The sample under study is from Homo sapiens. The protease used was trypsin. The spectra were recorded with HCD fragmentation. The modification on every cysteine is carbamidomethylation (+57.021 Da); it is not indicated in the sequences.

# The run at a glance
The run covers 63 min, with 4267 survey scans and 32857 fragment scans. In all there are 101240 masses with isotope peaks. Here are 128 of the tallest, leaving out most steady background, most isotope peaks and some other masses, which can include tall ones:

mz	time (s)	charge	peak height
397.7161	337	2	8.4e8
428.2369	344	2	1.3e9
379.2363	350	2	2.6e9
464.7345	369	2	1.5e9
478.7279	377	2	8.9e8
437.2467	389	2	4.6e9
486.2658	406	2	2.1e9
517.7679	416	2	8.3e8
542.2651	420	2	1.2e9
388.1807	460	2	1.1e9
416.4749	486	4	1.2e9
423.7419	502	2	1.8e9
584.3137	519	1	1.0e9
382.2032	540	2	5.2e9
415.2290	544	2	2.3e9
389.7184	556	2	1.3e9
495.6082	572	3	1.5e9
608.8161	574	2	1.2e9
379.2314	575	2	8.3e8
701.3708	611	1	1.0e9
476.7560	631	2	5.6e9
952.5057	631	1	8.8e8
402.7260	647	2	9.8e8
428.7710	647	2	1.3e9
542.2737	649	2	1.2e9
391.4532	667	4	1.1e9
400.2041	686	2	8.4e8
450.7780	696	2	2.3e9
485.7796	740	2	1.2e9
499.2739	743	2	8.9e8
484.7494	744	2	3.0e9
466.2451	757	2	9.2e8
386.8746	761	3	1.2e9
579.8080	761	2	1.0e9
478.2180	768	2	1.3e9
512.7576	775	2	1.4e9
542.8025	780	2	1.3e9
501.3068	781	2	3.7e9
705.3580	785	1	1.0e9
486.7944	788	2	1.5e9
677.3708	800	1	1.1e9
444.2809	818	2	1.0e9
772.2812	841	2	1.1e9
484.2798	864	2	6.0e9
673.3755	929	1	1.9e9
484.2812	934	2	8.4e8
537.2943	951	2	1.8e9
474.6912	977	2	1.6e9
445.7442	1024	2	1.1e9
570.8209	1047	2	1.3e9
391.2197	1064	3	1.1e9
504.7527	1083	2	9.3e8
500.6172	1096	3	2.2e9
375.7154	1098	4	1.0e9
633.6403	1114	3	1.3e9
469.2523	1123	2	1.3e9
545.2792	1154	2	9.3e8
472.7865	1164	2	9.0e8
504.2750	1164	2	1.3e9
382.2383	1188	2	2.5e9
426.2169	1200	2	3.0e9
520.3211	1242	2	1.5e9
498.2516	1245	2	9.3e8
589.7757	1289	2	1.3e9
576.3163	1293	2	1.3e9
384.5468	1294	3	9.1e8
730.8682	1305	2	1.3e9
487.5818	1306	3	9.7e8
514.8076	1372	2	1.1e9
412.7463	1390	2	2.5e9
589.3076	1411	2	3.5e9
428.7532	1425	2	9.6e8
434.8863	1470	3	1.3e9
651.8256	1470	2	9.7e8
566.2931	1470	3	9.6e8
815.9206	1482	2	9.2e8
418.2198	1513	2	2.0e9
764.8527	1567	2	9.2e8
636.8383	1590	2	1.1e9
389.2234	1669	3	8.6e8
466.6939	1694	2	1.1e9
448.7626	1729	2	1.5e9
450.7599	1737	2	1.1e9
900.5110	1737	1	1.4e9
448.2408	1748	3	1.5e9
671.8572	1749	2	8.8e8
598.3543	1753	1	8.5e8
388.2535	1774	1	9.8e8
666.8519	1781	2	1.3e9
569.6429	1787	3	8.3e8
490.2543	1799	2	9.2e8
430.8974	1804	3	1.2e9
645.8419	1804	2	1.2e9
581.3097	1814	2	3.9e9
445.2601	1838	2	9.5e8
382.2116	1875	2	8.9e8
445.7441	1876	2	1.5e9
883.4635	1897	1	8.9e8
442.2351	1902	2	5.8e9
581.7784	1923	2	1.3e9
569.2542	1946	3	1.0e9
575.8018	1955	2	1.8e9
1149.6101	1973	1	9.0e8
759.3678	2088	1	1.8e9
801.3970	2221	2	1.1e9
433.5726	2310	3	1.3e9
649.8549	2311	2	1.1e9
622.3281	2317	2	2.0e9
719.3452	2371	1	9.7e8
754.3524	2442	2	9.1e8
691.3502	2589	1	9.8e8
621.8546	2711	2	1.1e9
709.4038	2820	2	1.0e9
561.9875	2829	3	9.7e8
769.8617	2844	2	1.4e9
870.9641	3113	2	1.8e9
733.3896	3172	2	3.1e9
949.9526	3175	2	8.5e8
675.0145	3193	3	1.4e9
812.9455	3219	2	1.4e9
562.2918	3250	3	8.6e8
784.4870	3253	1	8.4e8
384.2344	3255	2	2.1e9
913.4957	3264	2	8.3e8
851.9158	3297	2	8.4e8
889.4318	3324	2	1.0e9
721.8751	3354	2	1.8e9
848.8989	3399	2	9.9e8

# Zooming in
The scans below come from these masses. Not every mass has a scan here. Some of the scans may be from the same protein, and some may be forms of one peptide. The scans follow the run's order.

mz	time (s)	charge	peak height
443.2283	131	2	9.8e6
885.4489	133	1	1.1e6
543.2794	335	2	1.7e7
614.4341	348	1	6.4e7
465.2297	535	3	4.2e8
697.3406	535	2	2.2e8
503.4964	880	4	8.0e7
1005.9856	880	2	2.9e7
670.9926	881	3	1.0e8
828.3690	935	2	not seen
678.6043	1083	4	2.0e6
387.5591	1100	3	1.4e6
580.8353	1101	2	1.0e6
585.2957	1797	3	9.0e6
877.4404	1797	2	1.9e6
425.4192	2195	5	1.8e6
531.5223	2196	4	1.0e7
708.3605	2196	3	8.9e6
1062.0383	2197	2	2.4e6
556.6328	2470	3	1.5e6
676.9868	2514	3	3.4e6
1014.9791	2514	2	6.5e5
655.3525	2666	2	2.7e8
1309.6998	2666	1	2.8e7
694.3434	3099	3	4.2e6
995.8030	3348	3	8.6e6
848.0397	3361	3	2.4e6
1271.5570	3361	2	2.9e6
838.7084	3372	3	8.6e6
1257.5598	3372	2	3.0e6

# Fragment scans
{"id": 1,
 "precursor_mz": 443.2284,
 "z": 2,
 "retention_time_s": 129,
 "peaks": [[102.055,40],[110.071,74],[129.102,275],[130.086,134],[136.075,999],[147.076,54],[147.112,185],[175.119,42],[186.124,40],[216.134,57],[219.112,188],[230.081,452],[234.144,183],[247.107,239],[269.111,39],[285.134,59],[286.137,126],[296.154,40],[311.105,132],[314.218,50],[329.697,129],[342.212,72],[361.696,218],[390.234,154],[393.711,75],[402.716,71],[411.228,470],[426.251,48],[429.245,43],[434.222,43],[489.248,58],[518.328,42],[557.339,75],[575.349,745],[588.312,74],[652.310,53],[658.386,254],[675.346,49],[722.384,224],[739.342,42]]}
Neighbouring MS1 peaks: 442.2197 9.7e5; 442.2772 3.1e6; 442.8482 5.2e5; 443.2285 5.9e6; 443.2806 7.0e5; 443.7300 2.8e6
Fragment assignments: 129.102 y1-H2O; 130.086 y1-NH3; 136.075 immonium Y; 147.112 y1; 186.124 internal-GK; 216.134 y2-H2O; 234.144 y2; 247.107 b2-CH4SO; 311.105 b2; 329.697 y7-CH4SO²⁺; 342.212 internal-GKGV; 361.696 y7²⁺; 390.234 y4; 411.228 prec-CH4SO²⁺; 434.222 prec-H2O²⁺; 489.248 b5-CH4SO; 518.328 y5; 557.339 y6-H2O; 575.349 y6; 588.312 b6-CH4SO; 652.310 b6; 658.386 y7-CH4SO; 675.346 b7-CH4SO; 722.384 y7; 739.342 b7
Match: YM(+15.99)GKGVSK [99%]
Protein: Alpha-enolase (ENO1, P06733)

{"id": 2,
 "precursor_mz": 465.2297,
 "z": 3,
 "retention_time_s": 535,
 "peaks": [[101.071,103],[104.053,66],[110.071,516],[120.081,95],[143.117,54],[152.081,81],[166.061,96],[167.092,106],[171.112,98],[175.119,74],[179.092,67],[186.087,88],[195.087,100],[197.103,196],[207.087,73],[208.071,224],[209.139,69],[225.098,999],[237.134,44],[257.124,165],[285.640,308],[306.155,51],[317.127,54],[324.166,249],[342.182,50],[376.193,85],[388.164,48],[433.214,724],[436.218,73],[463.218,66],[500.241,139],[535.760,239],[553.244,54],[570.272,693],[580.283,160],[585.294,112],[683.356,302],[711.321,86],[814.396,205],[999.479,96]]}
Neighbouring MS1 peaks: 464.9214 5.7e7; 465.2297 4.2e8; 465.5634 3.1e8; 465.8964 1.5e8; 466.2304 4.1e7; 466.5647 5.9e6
Fragment assignments: 101.071 immonium Q; 104.053 immonium M; 110.071 immonium H; 143.117 internal-VA-CO; 167.092 internal-HG-CO; 171.112 internal-VA; 175.119 y1; 186.087 internal-GQ; 195.087 internal-HG; 197.103 a2; 207.087 b2-H2O; 209.139 internal-HV-CO; 225.098 b2; 237.134 internal-HV; 257.124 internal-AGQ; 285.640 y6²⁺; 306.155 b3-H2O; 317.127 internal-GQM; 324.166 b3; 342.182 y7²⁺; 376.193 y4; 388.164 internal-AGQM; 433.214 y5; 436.218 y13³⁺; 463.218 y9-NH3²⁺; 500.241 y10²⁺; 535.760 y11²⁺; 553.244 y6-NH3; 570.272 y6; 580.283 b6; 585.294 y12²⁺; 683.356 y7; 711.321 b7; 814.396 y8; 999.479 y10
Match: SHVAGQMLHGGGSR [99%]
Protein: Carnitine O-acetyltransferase (CRAT, P43155)

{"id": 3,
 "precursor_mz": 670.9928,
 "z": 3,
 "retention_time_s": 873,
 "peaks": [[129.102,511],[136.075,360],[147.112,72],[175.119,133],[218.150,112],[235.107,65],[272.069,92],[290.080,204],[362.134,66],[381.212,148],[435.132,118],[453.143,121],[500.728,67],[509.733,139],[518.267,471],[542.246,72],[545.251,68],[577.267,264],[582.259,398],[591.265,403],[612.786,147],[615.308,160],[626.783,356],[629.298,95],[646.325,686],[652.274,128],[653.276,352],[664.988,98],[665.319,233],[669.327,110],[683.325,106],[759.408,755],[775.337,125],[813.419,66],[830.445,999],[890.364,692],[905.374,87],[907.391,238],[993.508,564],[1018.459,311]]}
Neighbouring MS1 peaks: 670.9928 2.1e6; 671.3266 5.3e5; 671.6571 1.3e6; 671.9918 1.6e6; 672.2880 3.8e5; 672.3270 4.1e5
Fragment assignments: 136.075 immonium Y; 175.119 y1; 235.107 internal-YA; 272.069 internal-EC-H2O; 290.080 internal-EC; 500.728 b8-H2O²⁺; 509.733 b8²⁺; 518.267 y4; 582.259 b9-H2O²⁺; 591.265 b9²⁺; 615.308 b5; 626.783 b10²⁺; 629.298 y5-NH3; 646.325 y5; 664.988 prec-H2O³⁺; 665.319 prec-NH3³⁺; 683.325 b11²⁺; 759.408 y6; 775.337 b6; 813.419 y7-NH3; 830.445 y7; 890.364 b7; 993.508 y8; 1018.459 b8
Match: ISREECDKYALQSQQR [99%]
Protein: 3-ketoacyl-CoA thiolase, mitochondrial (ACAA2, P42765)

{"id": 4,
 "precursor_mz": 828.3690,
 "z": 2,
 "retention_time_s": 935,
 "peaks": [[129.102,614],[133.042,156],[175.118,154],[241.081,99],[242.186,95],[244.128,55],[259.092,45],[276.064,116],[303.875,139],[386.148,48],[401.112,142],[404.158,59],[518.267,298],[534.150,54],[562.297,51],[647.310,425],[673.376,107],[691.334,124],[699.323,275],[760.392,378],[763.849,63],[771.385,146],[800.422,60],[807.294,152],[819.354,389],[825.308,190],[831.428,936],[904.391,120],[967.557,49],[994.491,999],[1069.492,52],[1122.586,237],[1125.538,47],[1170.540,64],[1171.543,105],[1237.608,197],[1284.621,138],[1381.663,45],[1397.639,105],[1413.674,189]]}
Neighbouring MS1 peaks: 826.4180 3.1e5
Fragment assignments: 133.042 immonium C(cam); 175.118 y1; 241.081 b2-H2O; 244.128 internal-DK; 259.092 b2; 276.064 internal-CD; 401.112 b3-H2O; 404.158 internal-CDK; 518.267 y4; 534.150 b4; 647.310 y5; 699.323 y11²⁺; 760.392 y6; 763.849 y12²⁺; 807.294 b6-H2O; 825.308 b6; 831.428 y7; 994.491 y8; 1122.586 y9; 1237.608 y10; 1397.639 y11
Match: EECDKYALQ(+0.98)SQQR [95%]
Protein: 3-ketoacyl-CoA thiolase, mitochondrial (ACAA2, P42765)

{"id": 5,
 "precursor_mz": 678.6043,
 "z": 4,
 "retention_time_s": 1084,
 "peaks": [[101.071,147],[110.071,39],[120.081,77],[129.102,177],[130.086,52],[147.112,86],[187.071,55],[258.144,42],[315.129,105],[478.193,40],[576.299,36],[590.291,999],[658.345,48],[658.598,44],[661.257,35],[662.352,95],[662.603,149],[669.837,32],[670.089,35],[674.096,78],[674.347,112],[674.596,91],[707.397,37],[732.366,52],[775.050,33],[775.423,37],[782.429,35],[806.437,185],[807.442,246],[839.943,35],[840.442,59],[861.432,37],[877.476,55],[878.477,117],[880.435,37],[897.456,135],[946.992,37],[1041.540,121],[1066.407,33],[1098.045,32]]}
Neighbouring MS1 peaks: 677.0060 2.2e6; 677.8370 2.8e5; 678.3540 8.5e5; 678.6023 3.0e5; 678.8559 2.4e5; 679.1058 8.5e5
Fragment assignments: 101.071 immonium Q; 110.071 immonium H; 129.102 y1-H2O; 130.086 y1-NH3; 147.112 y1; 258.144 y2-NH3; 662.352 prec-CH4SO⁴⁺; 662.603 prec-CH4SO⁴⁺ isotope; 674.096 prec-NH3⁴⁺; 674.347 y17³⁺; 732.366 b19³⁺; 775.050 b20³⁺; 775.423 y13²⁺; 839.943 y14²⁺; 840.442 y14²⁺ isotope; 861.432 y22³⁺; 897.456 y15²⁺; 946.992 y16²⁺; 1098.045 b19²⁺
Match: KGKQTM(+15.99)QVDEHARPQTTLEQLQK at M+1 [90%]
Protein: 3-ketoacyl-CoA thiolase, mitochondrial (ACAA2, P42765)

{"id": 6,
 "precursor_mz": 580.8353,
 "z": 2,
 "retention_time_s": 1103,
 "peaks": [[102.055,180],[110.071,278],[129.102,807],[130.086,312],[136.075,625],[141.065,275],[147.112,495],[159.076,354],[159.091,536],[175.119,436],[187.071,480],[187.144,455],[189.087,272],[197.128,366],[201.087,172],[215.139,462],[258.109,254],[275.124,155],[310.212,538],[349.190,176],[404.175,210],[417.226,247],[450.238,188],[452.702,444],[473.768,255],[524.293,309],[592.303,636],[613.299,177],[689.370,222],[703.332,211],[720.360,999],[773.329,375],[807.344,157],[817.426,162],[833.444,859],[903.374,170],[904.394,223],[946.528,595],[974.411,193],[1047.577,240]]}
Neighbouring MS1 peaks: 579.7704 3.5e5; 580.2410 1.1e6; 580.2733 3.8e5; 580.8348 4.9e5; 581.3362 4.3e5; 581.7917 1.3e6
Fragment assignments: 175.119 y1; 187.144 a2; 197.128 b2-H2O; 215.139 b2; 310.212 b3-H2O; 417.226 y7²⁺; 473.768 y8²⁺; 524.293 y9²⁺; 592.303 y5; 703.332 y6-NH3; 720.360 y6; 833.444 y7; 946.528 y8; 1047.577 y9
Match: ITLLQSSKDR [99%]
Protein: CBP80/20-dependent translation initiation factor (CTIF, O43310)

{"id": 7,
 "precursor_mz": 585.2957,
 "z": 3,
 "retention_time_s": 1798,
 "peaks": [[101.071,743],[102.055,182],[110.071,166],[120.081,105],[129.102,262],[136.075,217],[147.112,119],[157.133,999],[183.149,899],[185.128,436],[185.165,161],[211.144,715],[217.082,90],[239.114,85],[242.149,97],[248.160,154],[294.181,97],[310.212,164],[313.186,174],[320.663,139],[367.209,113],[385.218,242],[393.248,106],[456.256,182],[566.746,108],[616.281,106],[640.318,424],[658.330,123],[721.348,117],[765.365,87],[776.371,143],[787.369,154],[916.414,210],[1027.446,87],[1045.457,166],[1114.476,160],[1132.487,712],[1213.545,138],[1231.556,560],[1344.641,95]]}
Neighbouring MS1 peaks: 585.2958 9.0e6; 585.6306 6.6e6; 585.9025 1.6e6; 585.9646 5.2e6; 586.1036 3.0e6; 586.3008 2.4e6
Fragment assignments: 101.071 immonium Q; 102.055 immonium E; 110.071 immonium H; 129.102 y1-H2O; 147.112 y1; 157.133 a2; 183.149 internal-PI-CO; 185.128 b2; 211.144 internal-PI; 217.082 internal-SE; 239.114 internal-HT; 242.149 internal-LQ; 248.160 y2; 310.212 internal-PIV; 313.186 b3; 320.663 y5-H2O²⁺; 367.209 y3-H2O; 385.218 y3; 456.256 y4; 566.746 y9²⁺; 616.281 y10²⁺; 640.318 y5-H2O; 658.330 y5; 721.348 y12²⁺; 776.371 y13-H2O²⁺; 787.369 y6; 916.414 y7; 1027.446 y8-H2O; 1045.457 y8; 1114.476 y9-H2O; 1132.487 y9; 1213.545 y10-H2O; 1231.556 y10; 1344.641 y11
Match: ALQPIVSEEEW(+15.99)AHTK [90%]
Protein: Carnitine O-acetyltransferase (CRAT, P43155)

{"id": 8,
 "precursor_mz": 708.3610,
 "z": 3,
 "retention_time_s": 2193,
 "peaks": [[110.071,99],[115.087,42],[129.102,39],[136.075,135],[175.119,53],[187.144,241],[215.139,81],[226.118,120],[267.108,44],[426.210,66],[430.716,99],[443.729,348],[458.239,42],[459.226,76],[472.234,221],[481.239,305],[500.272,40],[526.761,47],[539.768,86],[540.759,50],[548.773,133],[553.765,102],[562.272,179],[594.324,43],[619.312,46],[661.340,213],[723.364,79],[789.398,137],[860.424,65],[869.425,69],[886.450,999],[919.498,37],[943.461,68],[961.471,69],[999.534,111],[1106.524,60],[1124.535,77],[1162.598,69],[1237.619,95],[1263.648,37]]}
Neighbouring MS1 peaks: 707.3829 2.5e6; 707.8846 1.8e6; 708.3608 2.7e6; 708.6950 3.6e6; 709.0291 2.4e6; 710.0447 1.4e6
Fragment assignments: 110.071 immonium H; 136.075 immonium Y; 175.119 y1; 187.144 a2; 215.139 b2; 226.118 internal-PQ; 267.108 internal-EH; 430.716 b7²⁺; 443.729 y7²⁺; 472.234 b8-H2O²⁺; 481.239 b4; 500.272 y8²⁺; 553.765 b9-H2O²⁺; 562.272 y4; 594.324 b5; 619.312 b10²⁺; 661.340 y5; 723.364 b6; 789.398 y6; 860.424 b7; 869.425 y7-NH3; 886.450 y7; 943.461 b8-H2O; 961.471 b8; 999.534 y8; 1106.524 b9-H2O; 1124.535 b9; 1162.598 y9; 1237.619 b10; 1263.648 y10
Match: TLEHLEHTYLPQVSHYR [99%]
Protein: Exocyst complex component 6B (EXOC6B, Q9Y2D4)

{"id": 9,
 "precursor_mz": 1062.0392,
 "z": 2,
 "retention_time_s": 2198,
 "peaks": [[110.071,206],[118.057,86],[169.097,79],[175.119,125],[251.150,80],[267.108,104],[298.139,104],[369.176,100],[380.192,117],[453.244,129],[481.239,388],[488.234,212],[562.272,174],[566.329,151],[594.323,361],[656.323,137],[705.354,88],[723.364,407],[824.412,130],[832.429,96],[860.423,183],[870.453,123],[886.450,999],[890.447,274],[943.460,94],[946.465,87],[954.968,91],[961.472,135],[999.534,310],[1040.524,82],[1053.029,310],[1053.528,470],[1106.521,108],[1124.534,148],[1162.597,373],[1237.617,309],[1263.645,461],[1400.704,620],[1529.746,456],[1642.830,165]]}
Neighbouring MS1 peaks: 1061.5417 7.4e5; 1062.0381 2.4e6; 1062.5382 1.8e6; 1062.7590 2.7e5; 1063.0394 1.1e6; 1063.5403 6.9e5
Same neutral mass as scan 8, at another charge and at about the same time. The peaks in common include that scan's b9, b10, y1, y4, y7, y8, y9 and y10.
Fragment assignments: 110.071 immonium H; 175.119 y1; 251.150 internal-HL; 267.108 internal-EH; 380.192 internal-LEH; 453.244 a4; 481.239 b4; 562.272 y4; 566.329 a5; 594.323 b5; 705.354 b6-H2O; 723.364 b6; 832.429 a7; 860.423 b7; 886.450 y7; 890.447 y14²⁺; 943.460 b8-H2O; 954.968 y15²⁺; 961.472 b8; 999.534 y8; 1053.029 prec-H2O²⁺; 1053.528 prec-NH3²⁺; 1106.521 b9-H2O; 1124.534 b9; 1162.597 y9; 1237.617 b10; 1263.645 y10; 1400.704 y11; 1529.746 y12; 1642.830 y13
Match: TLEHLEHTYLPQVSHYR [99%]
Protein: Exocyst complex component 6B (EXOC6B, Q9Y2D4)

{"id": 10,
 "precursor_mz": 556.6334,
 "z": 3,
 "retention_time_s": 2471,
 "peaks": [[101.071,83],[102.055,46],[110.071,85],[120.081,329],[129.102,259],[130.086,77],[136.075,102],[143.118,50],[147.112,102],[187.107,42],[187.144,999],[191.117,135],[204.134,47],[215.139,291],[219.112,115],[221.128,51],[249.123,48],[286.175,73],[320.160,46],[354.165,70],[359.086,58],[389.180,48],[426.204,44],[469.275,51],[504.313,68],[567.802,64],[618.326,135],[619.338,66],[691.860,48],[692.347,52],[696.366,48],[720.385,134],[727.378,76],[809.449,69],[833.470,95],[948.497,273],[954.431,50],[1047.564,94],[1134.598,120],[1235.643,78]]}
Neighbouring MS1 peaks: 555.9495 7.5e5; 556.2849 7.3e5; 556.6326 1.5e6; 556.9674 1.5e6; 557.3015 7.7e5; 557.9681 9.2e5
Fragment assignments: 120.081 immonium F; 129.102 y1-H2O; 130.086 y1-NH3; 147.112 y1; 187.107 y2-NH3; 187.144 a2; 191.117 internal-AF-CO; 204.134 y2; 215.139 b2; 219.112 internal-AF; 221.128 internal-FT-CO; 249.123 internal-FT; 286.175 b3; 320.160 internal-AFT; 504.313 y5; 567.802 y11²⁺; 618.326 y12²⁺; 619.338 y6; 691.860 y13²⁺; 720.385 b7; 727.378 y14²⁺; 833.470 y8; 948.497 b9; 1047.564 y10; 1134.598 y11; 1235.643 y12
Match: TLAFTSVDLTN(+0.98)KATGK [99%]
Protein: Acyl-coenzyme A thioesterase 13 (ACOT13, Q9NPJ3)

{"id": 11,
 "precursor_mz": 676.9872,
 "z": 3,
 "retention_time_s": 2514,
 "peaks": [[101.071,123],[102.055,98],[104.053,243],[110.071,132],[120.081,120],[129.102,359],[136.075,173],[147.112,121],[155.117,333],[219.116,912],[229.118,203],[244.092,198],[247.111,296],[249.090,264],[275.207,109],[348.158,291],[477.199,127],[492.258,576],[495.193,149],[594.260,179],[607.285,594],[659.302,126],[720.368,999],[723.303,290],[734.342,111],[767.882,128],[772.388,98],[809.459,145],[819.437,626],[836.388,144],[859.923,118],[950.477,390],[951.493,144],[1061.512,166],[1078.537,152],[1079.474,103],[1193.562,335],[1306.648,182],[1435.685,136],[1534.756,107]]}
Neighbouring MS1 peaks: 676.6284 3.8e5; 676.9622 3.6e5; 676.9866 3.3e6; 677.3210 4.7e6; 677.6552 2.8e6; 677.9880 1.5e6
Fragment assignments: 101.071 immonium Q; 102.055 immonium E; 104.053 immonium M; 129.102 y1-H2O; 147.112 y1; 219.116 a2; 229.118 internal-VE; 244.092 internal-DQ; 247.111 b2; 249.090 internal-TM(+15.99); 275.207 y2; 348.158 b3; 477.199 internal-TM(+15.99)VE; 492.258 y4; 495.193 b4; 594.260 b5; 607.285 y5; 659.302 b6-CH4SO; 720.368 y6; 723.303 b6; 767.882 y13²⁺; 772.388 b7-CH4SO; 819.437 y7; 836.388 b7; 950.477 y8; 1061.512 y9-NH3; 1078.537 y9; 1079.474 b9; 1193.562 y10; 1306.648 y11; 1435.685 y12; 1534.756 y13
Match: M(+15.99)VTM(+15.99)VEIDQMVIDGCKK [99%]
Protein: Spermine synthase (SMS, P52788)

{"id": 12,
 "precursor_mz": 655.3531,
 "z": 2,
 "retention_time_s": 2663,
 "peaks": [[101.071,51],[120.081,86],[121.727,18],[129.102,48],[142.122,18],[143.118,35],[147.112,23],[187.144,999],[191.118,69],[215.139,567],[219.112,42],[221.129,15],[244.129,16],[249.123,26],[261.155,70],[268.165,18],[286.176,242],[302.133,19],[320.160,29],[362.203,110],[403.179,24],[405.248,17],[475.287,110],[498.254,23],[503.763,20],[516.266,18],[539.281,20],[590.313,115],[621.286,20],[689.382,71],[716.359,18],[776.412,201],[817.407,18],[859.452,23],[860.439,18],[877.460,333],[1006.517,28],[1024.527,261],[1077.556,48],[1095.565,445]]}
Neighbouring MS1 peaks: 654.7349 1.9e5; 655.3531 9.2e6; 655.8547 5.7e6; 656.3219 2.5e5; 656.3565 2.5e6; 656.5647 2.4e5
Against scan 10, the neutral mass is about 358.19 Da lighter. The peaks in common include that scan's b2, b3 and y1. Moved by the same mass: scan 10's y6 to 261.155 (y2 here), y8 to 475.287 (y4 here), y10 to 689.382 (y6 here), y11 to 776.412 (y7 here), y12 to 877.460 (y8 here).
Fragment assignments: 120.081 immonium F; 129.102 y1-H2O; 147.112 y1; 187.144 a2; 191.118 internal-AF-CO; 215.139 b2; 219.112 internal-AF; 221.129 internal-FT-CO; 244.129 y2-NH3; 249.123 internal-FT; 261.155 y2; 268.165 b3-H2O; 286.176 b3; 302.133 internal-SVD; 320.160 internal-AFT; 362.203 y3; 403.179 internal-TSVD; 475.287 y4; 503.763 y9-H2O²⁺; 539.281 y10-H2O²⁺; 590.313 y5; 689.382 y6; 776.412 y7; 817.407 b8-H2O; 859.452 y8-H2O; 860.439 y8-NH3; 877.460 y8; 1006.517 y9-H2O; 1024.527 y9; 1077.556 y10-H2O; 1095.565 y10
Match: TLAFTSVDLTNK [99%]
Protein: Acyl-coenzyme A thioesterase 13 (ACOT13, Q9NPJ3)

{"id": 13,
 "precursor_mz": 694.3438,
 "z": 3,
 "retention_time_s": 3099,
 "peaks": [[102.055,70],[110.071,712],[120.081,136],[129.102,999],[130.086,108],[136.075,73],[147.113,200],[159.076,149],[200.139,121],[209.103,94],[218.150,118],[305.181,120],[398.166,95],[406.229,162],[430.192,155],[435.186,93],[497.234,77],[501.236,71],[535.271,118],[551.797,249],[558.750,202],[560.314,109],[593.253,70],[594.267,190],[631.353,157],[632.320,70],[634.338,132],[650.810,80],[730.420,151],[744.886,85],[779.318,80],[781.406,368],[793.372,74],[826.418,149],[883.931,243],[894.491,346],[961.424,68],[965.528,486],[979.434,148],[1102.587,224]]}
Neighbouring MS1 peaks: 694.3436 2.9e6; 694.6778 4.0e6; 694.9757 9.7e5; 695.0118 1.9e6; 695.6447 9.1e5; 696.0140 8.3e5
Fragment assignments: 102.055 immonium E; 110.071 immonium H; 120.081 immonium F; 129.102 y1-H2O; 130.086 y1-NH3; 136.075 immonium Y; 147.113 y1; 159.076 a2; 200.139 y2-H2O; 209.103 internal-HA; 218.150 y2; 305.181 y3; 406.229 y4; 430.192 b4; 535.271 y5; 551.797 y10²⁺; 558.750 b10²⁺; 593.253 b5; 594.267 b11²⁺; 632.320 y17³⁺; 634.338 y6; 650.810 b12²⁺; 744.886 y14²⁺; 779.318 b7; 781.406 y7; 826.418 y15²⁺; 883.931 y16²⁺; 894.491 y8; 961.424 b9-H2O; 965.528 y9; 979.434 b9; 1102.587 y10
Match: DAKDYADSIHAIFVETSAK [99%]
Protein: Ras-related protein Rab-22A (RAB22A, Q9UL26)

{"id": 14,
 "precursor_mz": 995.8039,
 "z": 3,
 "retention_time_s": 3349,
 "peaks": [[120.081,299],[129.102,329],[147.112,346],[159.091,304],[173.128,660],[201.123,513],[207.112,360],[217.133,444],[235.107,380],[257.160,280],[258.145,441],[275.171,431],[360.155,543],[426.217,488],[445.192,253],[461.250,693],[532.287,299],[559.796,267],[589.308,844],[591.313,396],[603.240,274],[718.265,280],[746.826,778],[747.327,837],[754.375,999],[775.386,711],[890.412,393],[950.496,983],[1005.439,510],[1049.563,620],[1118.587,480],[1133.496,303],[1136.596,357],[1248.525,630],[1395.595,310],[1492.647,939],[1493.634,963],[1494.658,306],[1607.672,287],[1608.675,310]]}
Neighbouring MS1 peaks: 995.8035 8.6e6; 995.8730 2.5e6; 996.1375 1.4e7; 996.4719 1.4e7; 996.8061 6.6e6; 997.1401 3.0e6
Fragment assignments: 120.081 immonium F; 129.102 y1-H2O; 147.112 y1; 159.091 immonium W; 173.128 internal-SI-CO; 201.123 internal-SI; 207.112 a2; 235.107 b2; 257.160 y2-H2O; 258.145 y2-NH3; 275.171 y2; 360.155 internal-DPF; 426.217 b7²⁺; 445.192 internal-SIED; 461.250 y3; 532.287 y4; 559.796 b10-H2O²⁺; 589.308 y5; 591.313 b5; 603.240 internal-PFDQD; 718.265 internal-PFDQDD; 746.826 y12²⁺; 747.327 y12²⁺ isotope; 754.375 b6; 775.386 y6; 890.412 y7; 950.496 b8; 1005.439 y8; 1049.563 b9; 1118.587 b10-H2O; 1133.496 y9; 1136.596 b10; 1248.525 y10; 1395.595 y11; 1492.647 y12; 1607.672 y13; 1608.675 y13 isotope
Match: SFIKDYPVVSIEDPFDQDDWGAWQK [99%]
Protein: Alpha-enolase (ENO1, P06733)

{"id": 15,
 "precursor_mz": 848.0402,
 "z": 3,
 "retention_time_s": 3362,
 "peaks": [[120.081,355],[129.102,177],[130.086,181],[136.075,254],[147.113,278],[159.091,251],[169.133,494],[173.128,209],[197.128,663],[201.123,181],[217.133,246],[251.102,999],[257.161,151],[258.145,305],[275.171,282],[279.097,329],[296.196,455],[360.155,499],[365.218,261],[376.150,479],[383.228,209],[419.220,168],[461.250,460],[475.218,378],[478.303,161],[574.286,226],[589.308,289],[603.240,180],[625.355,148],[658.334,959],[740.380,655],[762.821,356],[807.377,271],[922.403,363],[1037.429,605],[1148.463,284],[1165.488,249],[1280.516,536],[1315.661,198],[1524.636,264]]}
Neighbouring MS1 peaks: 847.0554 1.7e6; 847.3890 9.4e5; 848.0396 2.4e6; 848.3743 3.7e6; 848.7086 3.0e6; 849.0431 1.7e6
Compared with scan 14, the neutral mass is about 443.29 Da lighter. The peaks in common include that scan's y1, y2, y3 and y5.
Fragment assignments: 120.081 immonium F; 129.102 y1-H2O; 130.086 y1-NH3; 136.075 immonium Y; 147.113 y1; 159.091 immonium W; 169.133 internal-PV-CO; 173.128 internal-SI-CO; 197.128 internal-PV; 201.123 internal-SI; 251.102 a2; 257.161 y2-H2O; 258.145 y2-NH3; 275.171 y2; 279.097 b2; 296.196 internal-PVV; 360.155 internal-DPF; 376.150 b3; 383.228 internal-PVVS; 461.250 y3; 475.218 b4; 574.286 b5; 589.308 y5; 603.240 internal-PFDQD; 625.355 internal-PVVSIE; 762.821 y12²⁺; 807.377 y6; 922.403 y7; 1037.429 y8; 1148.463 y9-NH3; 1165.488 y9; 1280.516 y10; 1524.636 y12
Match: DYPVVSIEDPFDQDDW(+31.99)GAWQK [90%]
Protein: Alpha-enolase (ENO1, P06733)

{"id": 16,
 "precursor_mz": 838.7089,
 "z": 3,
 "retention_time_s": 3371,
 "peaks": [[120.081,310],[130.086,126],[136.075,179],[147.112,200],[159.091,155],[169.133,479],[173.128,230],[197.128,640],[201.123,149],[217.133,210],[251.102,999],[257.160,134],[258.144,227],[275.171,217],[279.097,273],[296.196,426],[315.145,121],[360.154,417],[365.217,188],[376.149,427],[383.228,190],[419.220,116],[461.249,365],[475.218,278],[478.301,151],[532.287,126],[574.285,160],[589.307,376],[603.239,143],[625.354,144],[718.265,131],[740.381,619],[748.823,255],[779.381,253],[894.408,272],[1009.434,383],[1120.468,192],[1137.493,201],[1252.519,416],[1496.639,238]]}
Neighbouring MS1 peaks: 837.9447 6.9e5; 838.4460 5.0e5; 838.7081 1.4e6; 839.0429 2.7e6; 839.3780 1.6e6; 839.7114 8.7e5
Compared with scan 15, the neutral mass is about 27.99 Da lighter. Shared peaks include scan 15's b2, b3, b4, b5, y1, y2, y3 and y5. Moved by the same mass: scan 15's y6 to 779.381, y7 to 894.408, y8 to 1009.434, y9 to 1137.493, y10 to 1252.519.
Fragment assignments: 120.081 immonium F; 130.086 y1-NH3; 136.075 immonium Y; 147.112 y1; 159.091 immonium W; 169.133 internal-PV-CO; 173.128 internal-SI-CO; 197.128 internal-PV; 201.123 internal-SI; 251.102 a2; 257.160 y2-H2O; 258.144 y2-NH3; 275.171 y2; 279.097 b2; 296.196 internal-PVV; 315.145 internal-WQ; 360.154 internal-DPF; 376.149 b3; 383.228 internal-PVVS; 461.249 y3; 475.218 b4; 532.287 y4; 574.285 b5; 589.307 y5; 603.239 internal-PFDQD; 625.354 internal-PVVSIE; 718.265 internal-PFDQDD; 748.823 y12²⁺; 779.381 y6; 894.408 y7; 1009.434 y8; 1120.468 y9-NH3; 1137.493 y9; 1252.519 y10; 1496.639 y12
Match: DYPVVSIEDPFDQDDW(+3.99)GAWQK [90%]
Protein: Alpha-enolase (ENO1, P06733)

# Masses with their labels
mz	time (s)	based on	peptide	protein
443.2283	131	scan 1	YM(+15.99)GKGVSK	ENO1
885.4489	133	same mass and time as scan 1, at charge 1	YM(+15.99)GKGVSK	ENO1
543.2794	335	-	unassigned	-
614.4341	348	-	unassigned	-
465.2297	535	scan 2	SHVAGQMLHGGGSR	CRAT
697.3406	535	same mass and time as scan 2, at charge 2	SHVAGQMLHGGGSR	CRAT
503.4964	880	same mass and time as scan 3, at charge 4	ISREECDKYALQSQQR	ACAA2
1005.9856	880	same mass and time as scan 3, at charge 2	ISREECDKYALQSQQR	ACAA2
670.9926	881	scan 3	ISREECDKYALQSQQR	ACAA2
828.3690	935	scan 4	EECDKYALQ(+0.98)SQQR	ACAA2
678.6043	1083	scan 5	KGKQTM(+15.99)QVDEHARPQTTLEQLQK at M+1	ACAA2
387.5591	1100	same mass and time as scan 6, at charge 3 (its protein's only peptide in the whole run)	ITLLQSSKDR	CTIF (rests on one peptide)
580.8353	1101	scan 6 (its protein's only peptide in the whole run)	ITLLQSSKDR	CTIF (rests on one peptide)
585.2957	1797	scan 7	ALQPIVSEEEW(+15.99)AHTK	CRAT
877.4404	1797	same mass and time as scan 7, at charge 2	ALQPIVSEEEW(+15.99)AHTK	CRAT
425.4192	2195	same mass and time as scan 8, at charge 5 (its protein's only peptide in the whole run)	TLEHLEHTYLPQVSHYR	EXOC6B (rests on one peptide)
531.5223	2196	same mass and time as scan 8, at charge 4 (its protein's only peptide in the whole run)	TLEHLEHTYLPQVSHYR	EXOC6B (rests on one peptide)
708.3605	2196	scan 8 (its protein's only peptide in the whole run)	TLEHLEHTYLPQVSHYR	EXOC6B (rests on one peptide)
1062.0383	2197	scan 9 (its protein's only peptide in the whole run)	TLEHLEHTYLPQVSHYR	EXOC6B (rests on one peptide)
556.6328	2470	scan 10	TLAFTSVDLTN(+0.98)KATGK	ACOT13
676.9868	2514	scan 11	M(+15.99)VTM(+15.99)VEIDQMVIDGCKK	SMS
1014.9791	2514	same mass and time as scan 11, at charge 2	M(+15.99)VTM(+15.99)VEIDQMVIDGCKK	SMS
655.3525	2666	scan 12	TLAFTSVDLTNK	ACOT13
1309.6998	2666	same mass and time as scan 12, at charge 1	TLAFTSVDLTNK	ACOT13
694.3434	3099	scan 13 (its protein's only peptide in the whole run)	DAKDYADSIHAIFVETSAK	RAB22A (rests on one peptide)
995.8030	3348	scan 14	SFIKDYPVVSIEDPFDQDDWGAWQK	ENO1
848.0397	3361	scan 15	DYPVVSIEDPFDQDDW(+31.99)GAWQK	ENO1
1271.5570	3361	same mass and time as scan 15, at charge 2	DYPVVSIEDPFDQDDW(+31.99)GAWQK	ENO1
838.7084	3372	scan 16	DYPVVSIEDPFDQDDW(+3.99)GAWQK	ENO1
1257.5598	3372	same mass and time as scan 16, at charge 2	DYPVVSIEDPFDQDDW(+3.99)GAWQK	ENO1

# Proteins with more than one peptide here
- Scans 1, 14, 15 and 16: 3 peptides of Alpha-enolase (ENO1, P06733). These scans cover residues 57-64 and 282-306 of its 434 residues.
- Scans 2 and 7: 2 peptides of Carnitine O-acetyltransferase (CRAT, P43155). These scans cover residues 53-67 and 302-315 of its 626 residues.
- Scans 3, 4 and 5: 3 peptides of 3-ketoacyl-CoA thiolase, mitochondrial (ACAA2, P42765). These scans cover residues 174-189 and 212-234 of its 397 residues.
- Scans 10 and 12: 2 peptides of Acyl-coenzyme A thioesterase 13 (ACOT13, Q9NPJ3). These scans cover residues 112-127 of its 140 residues.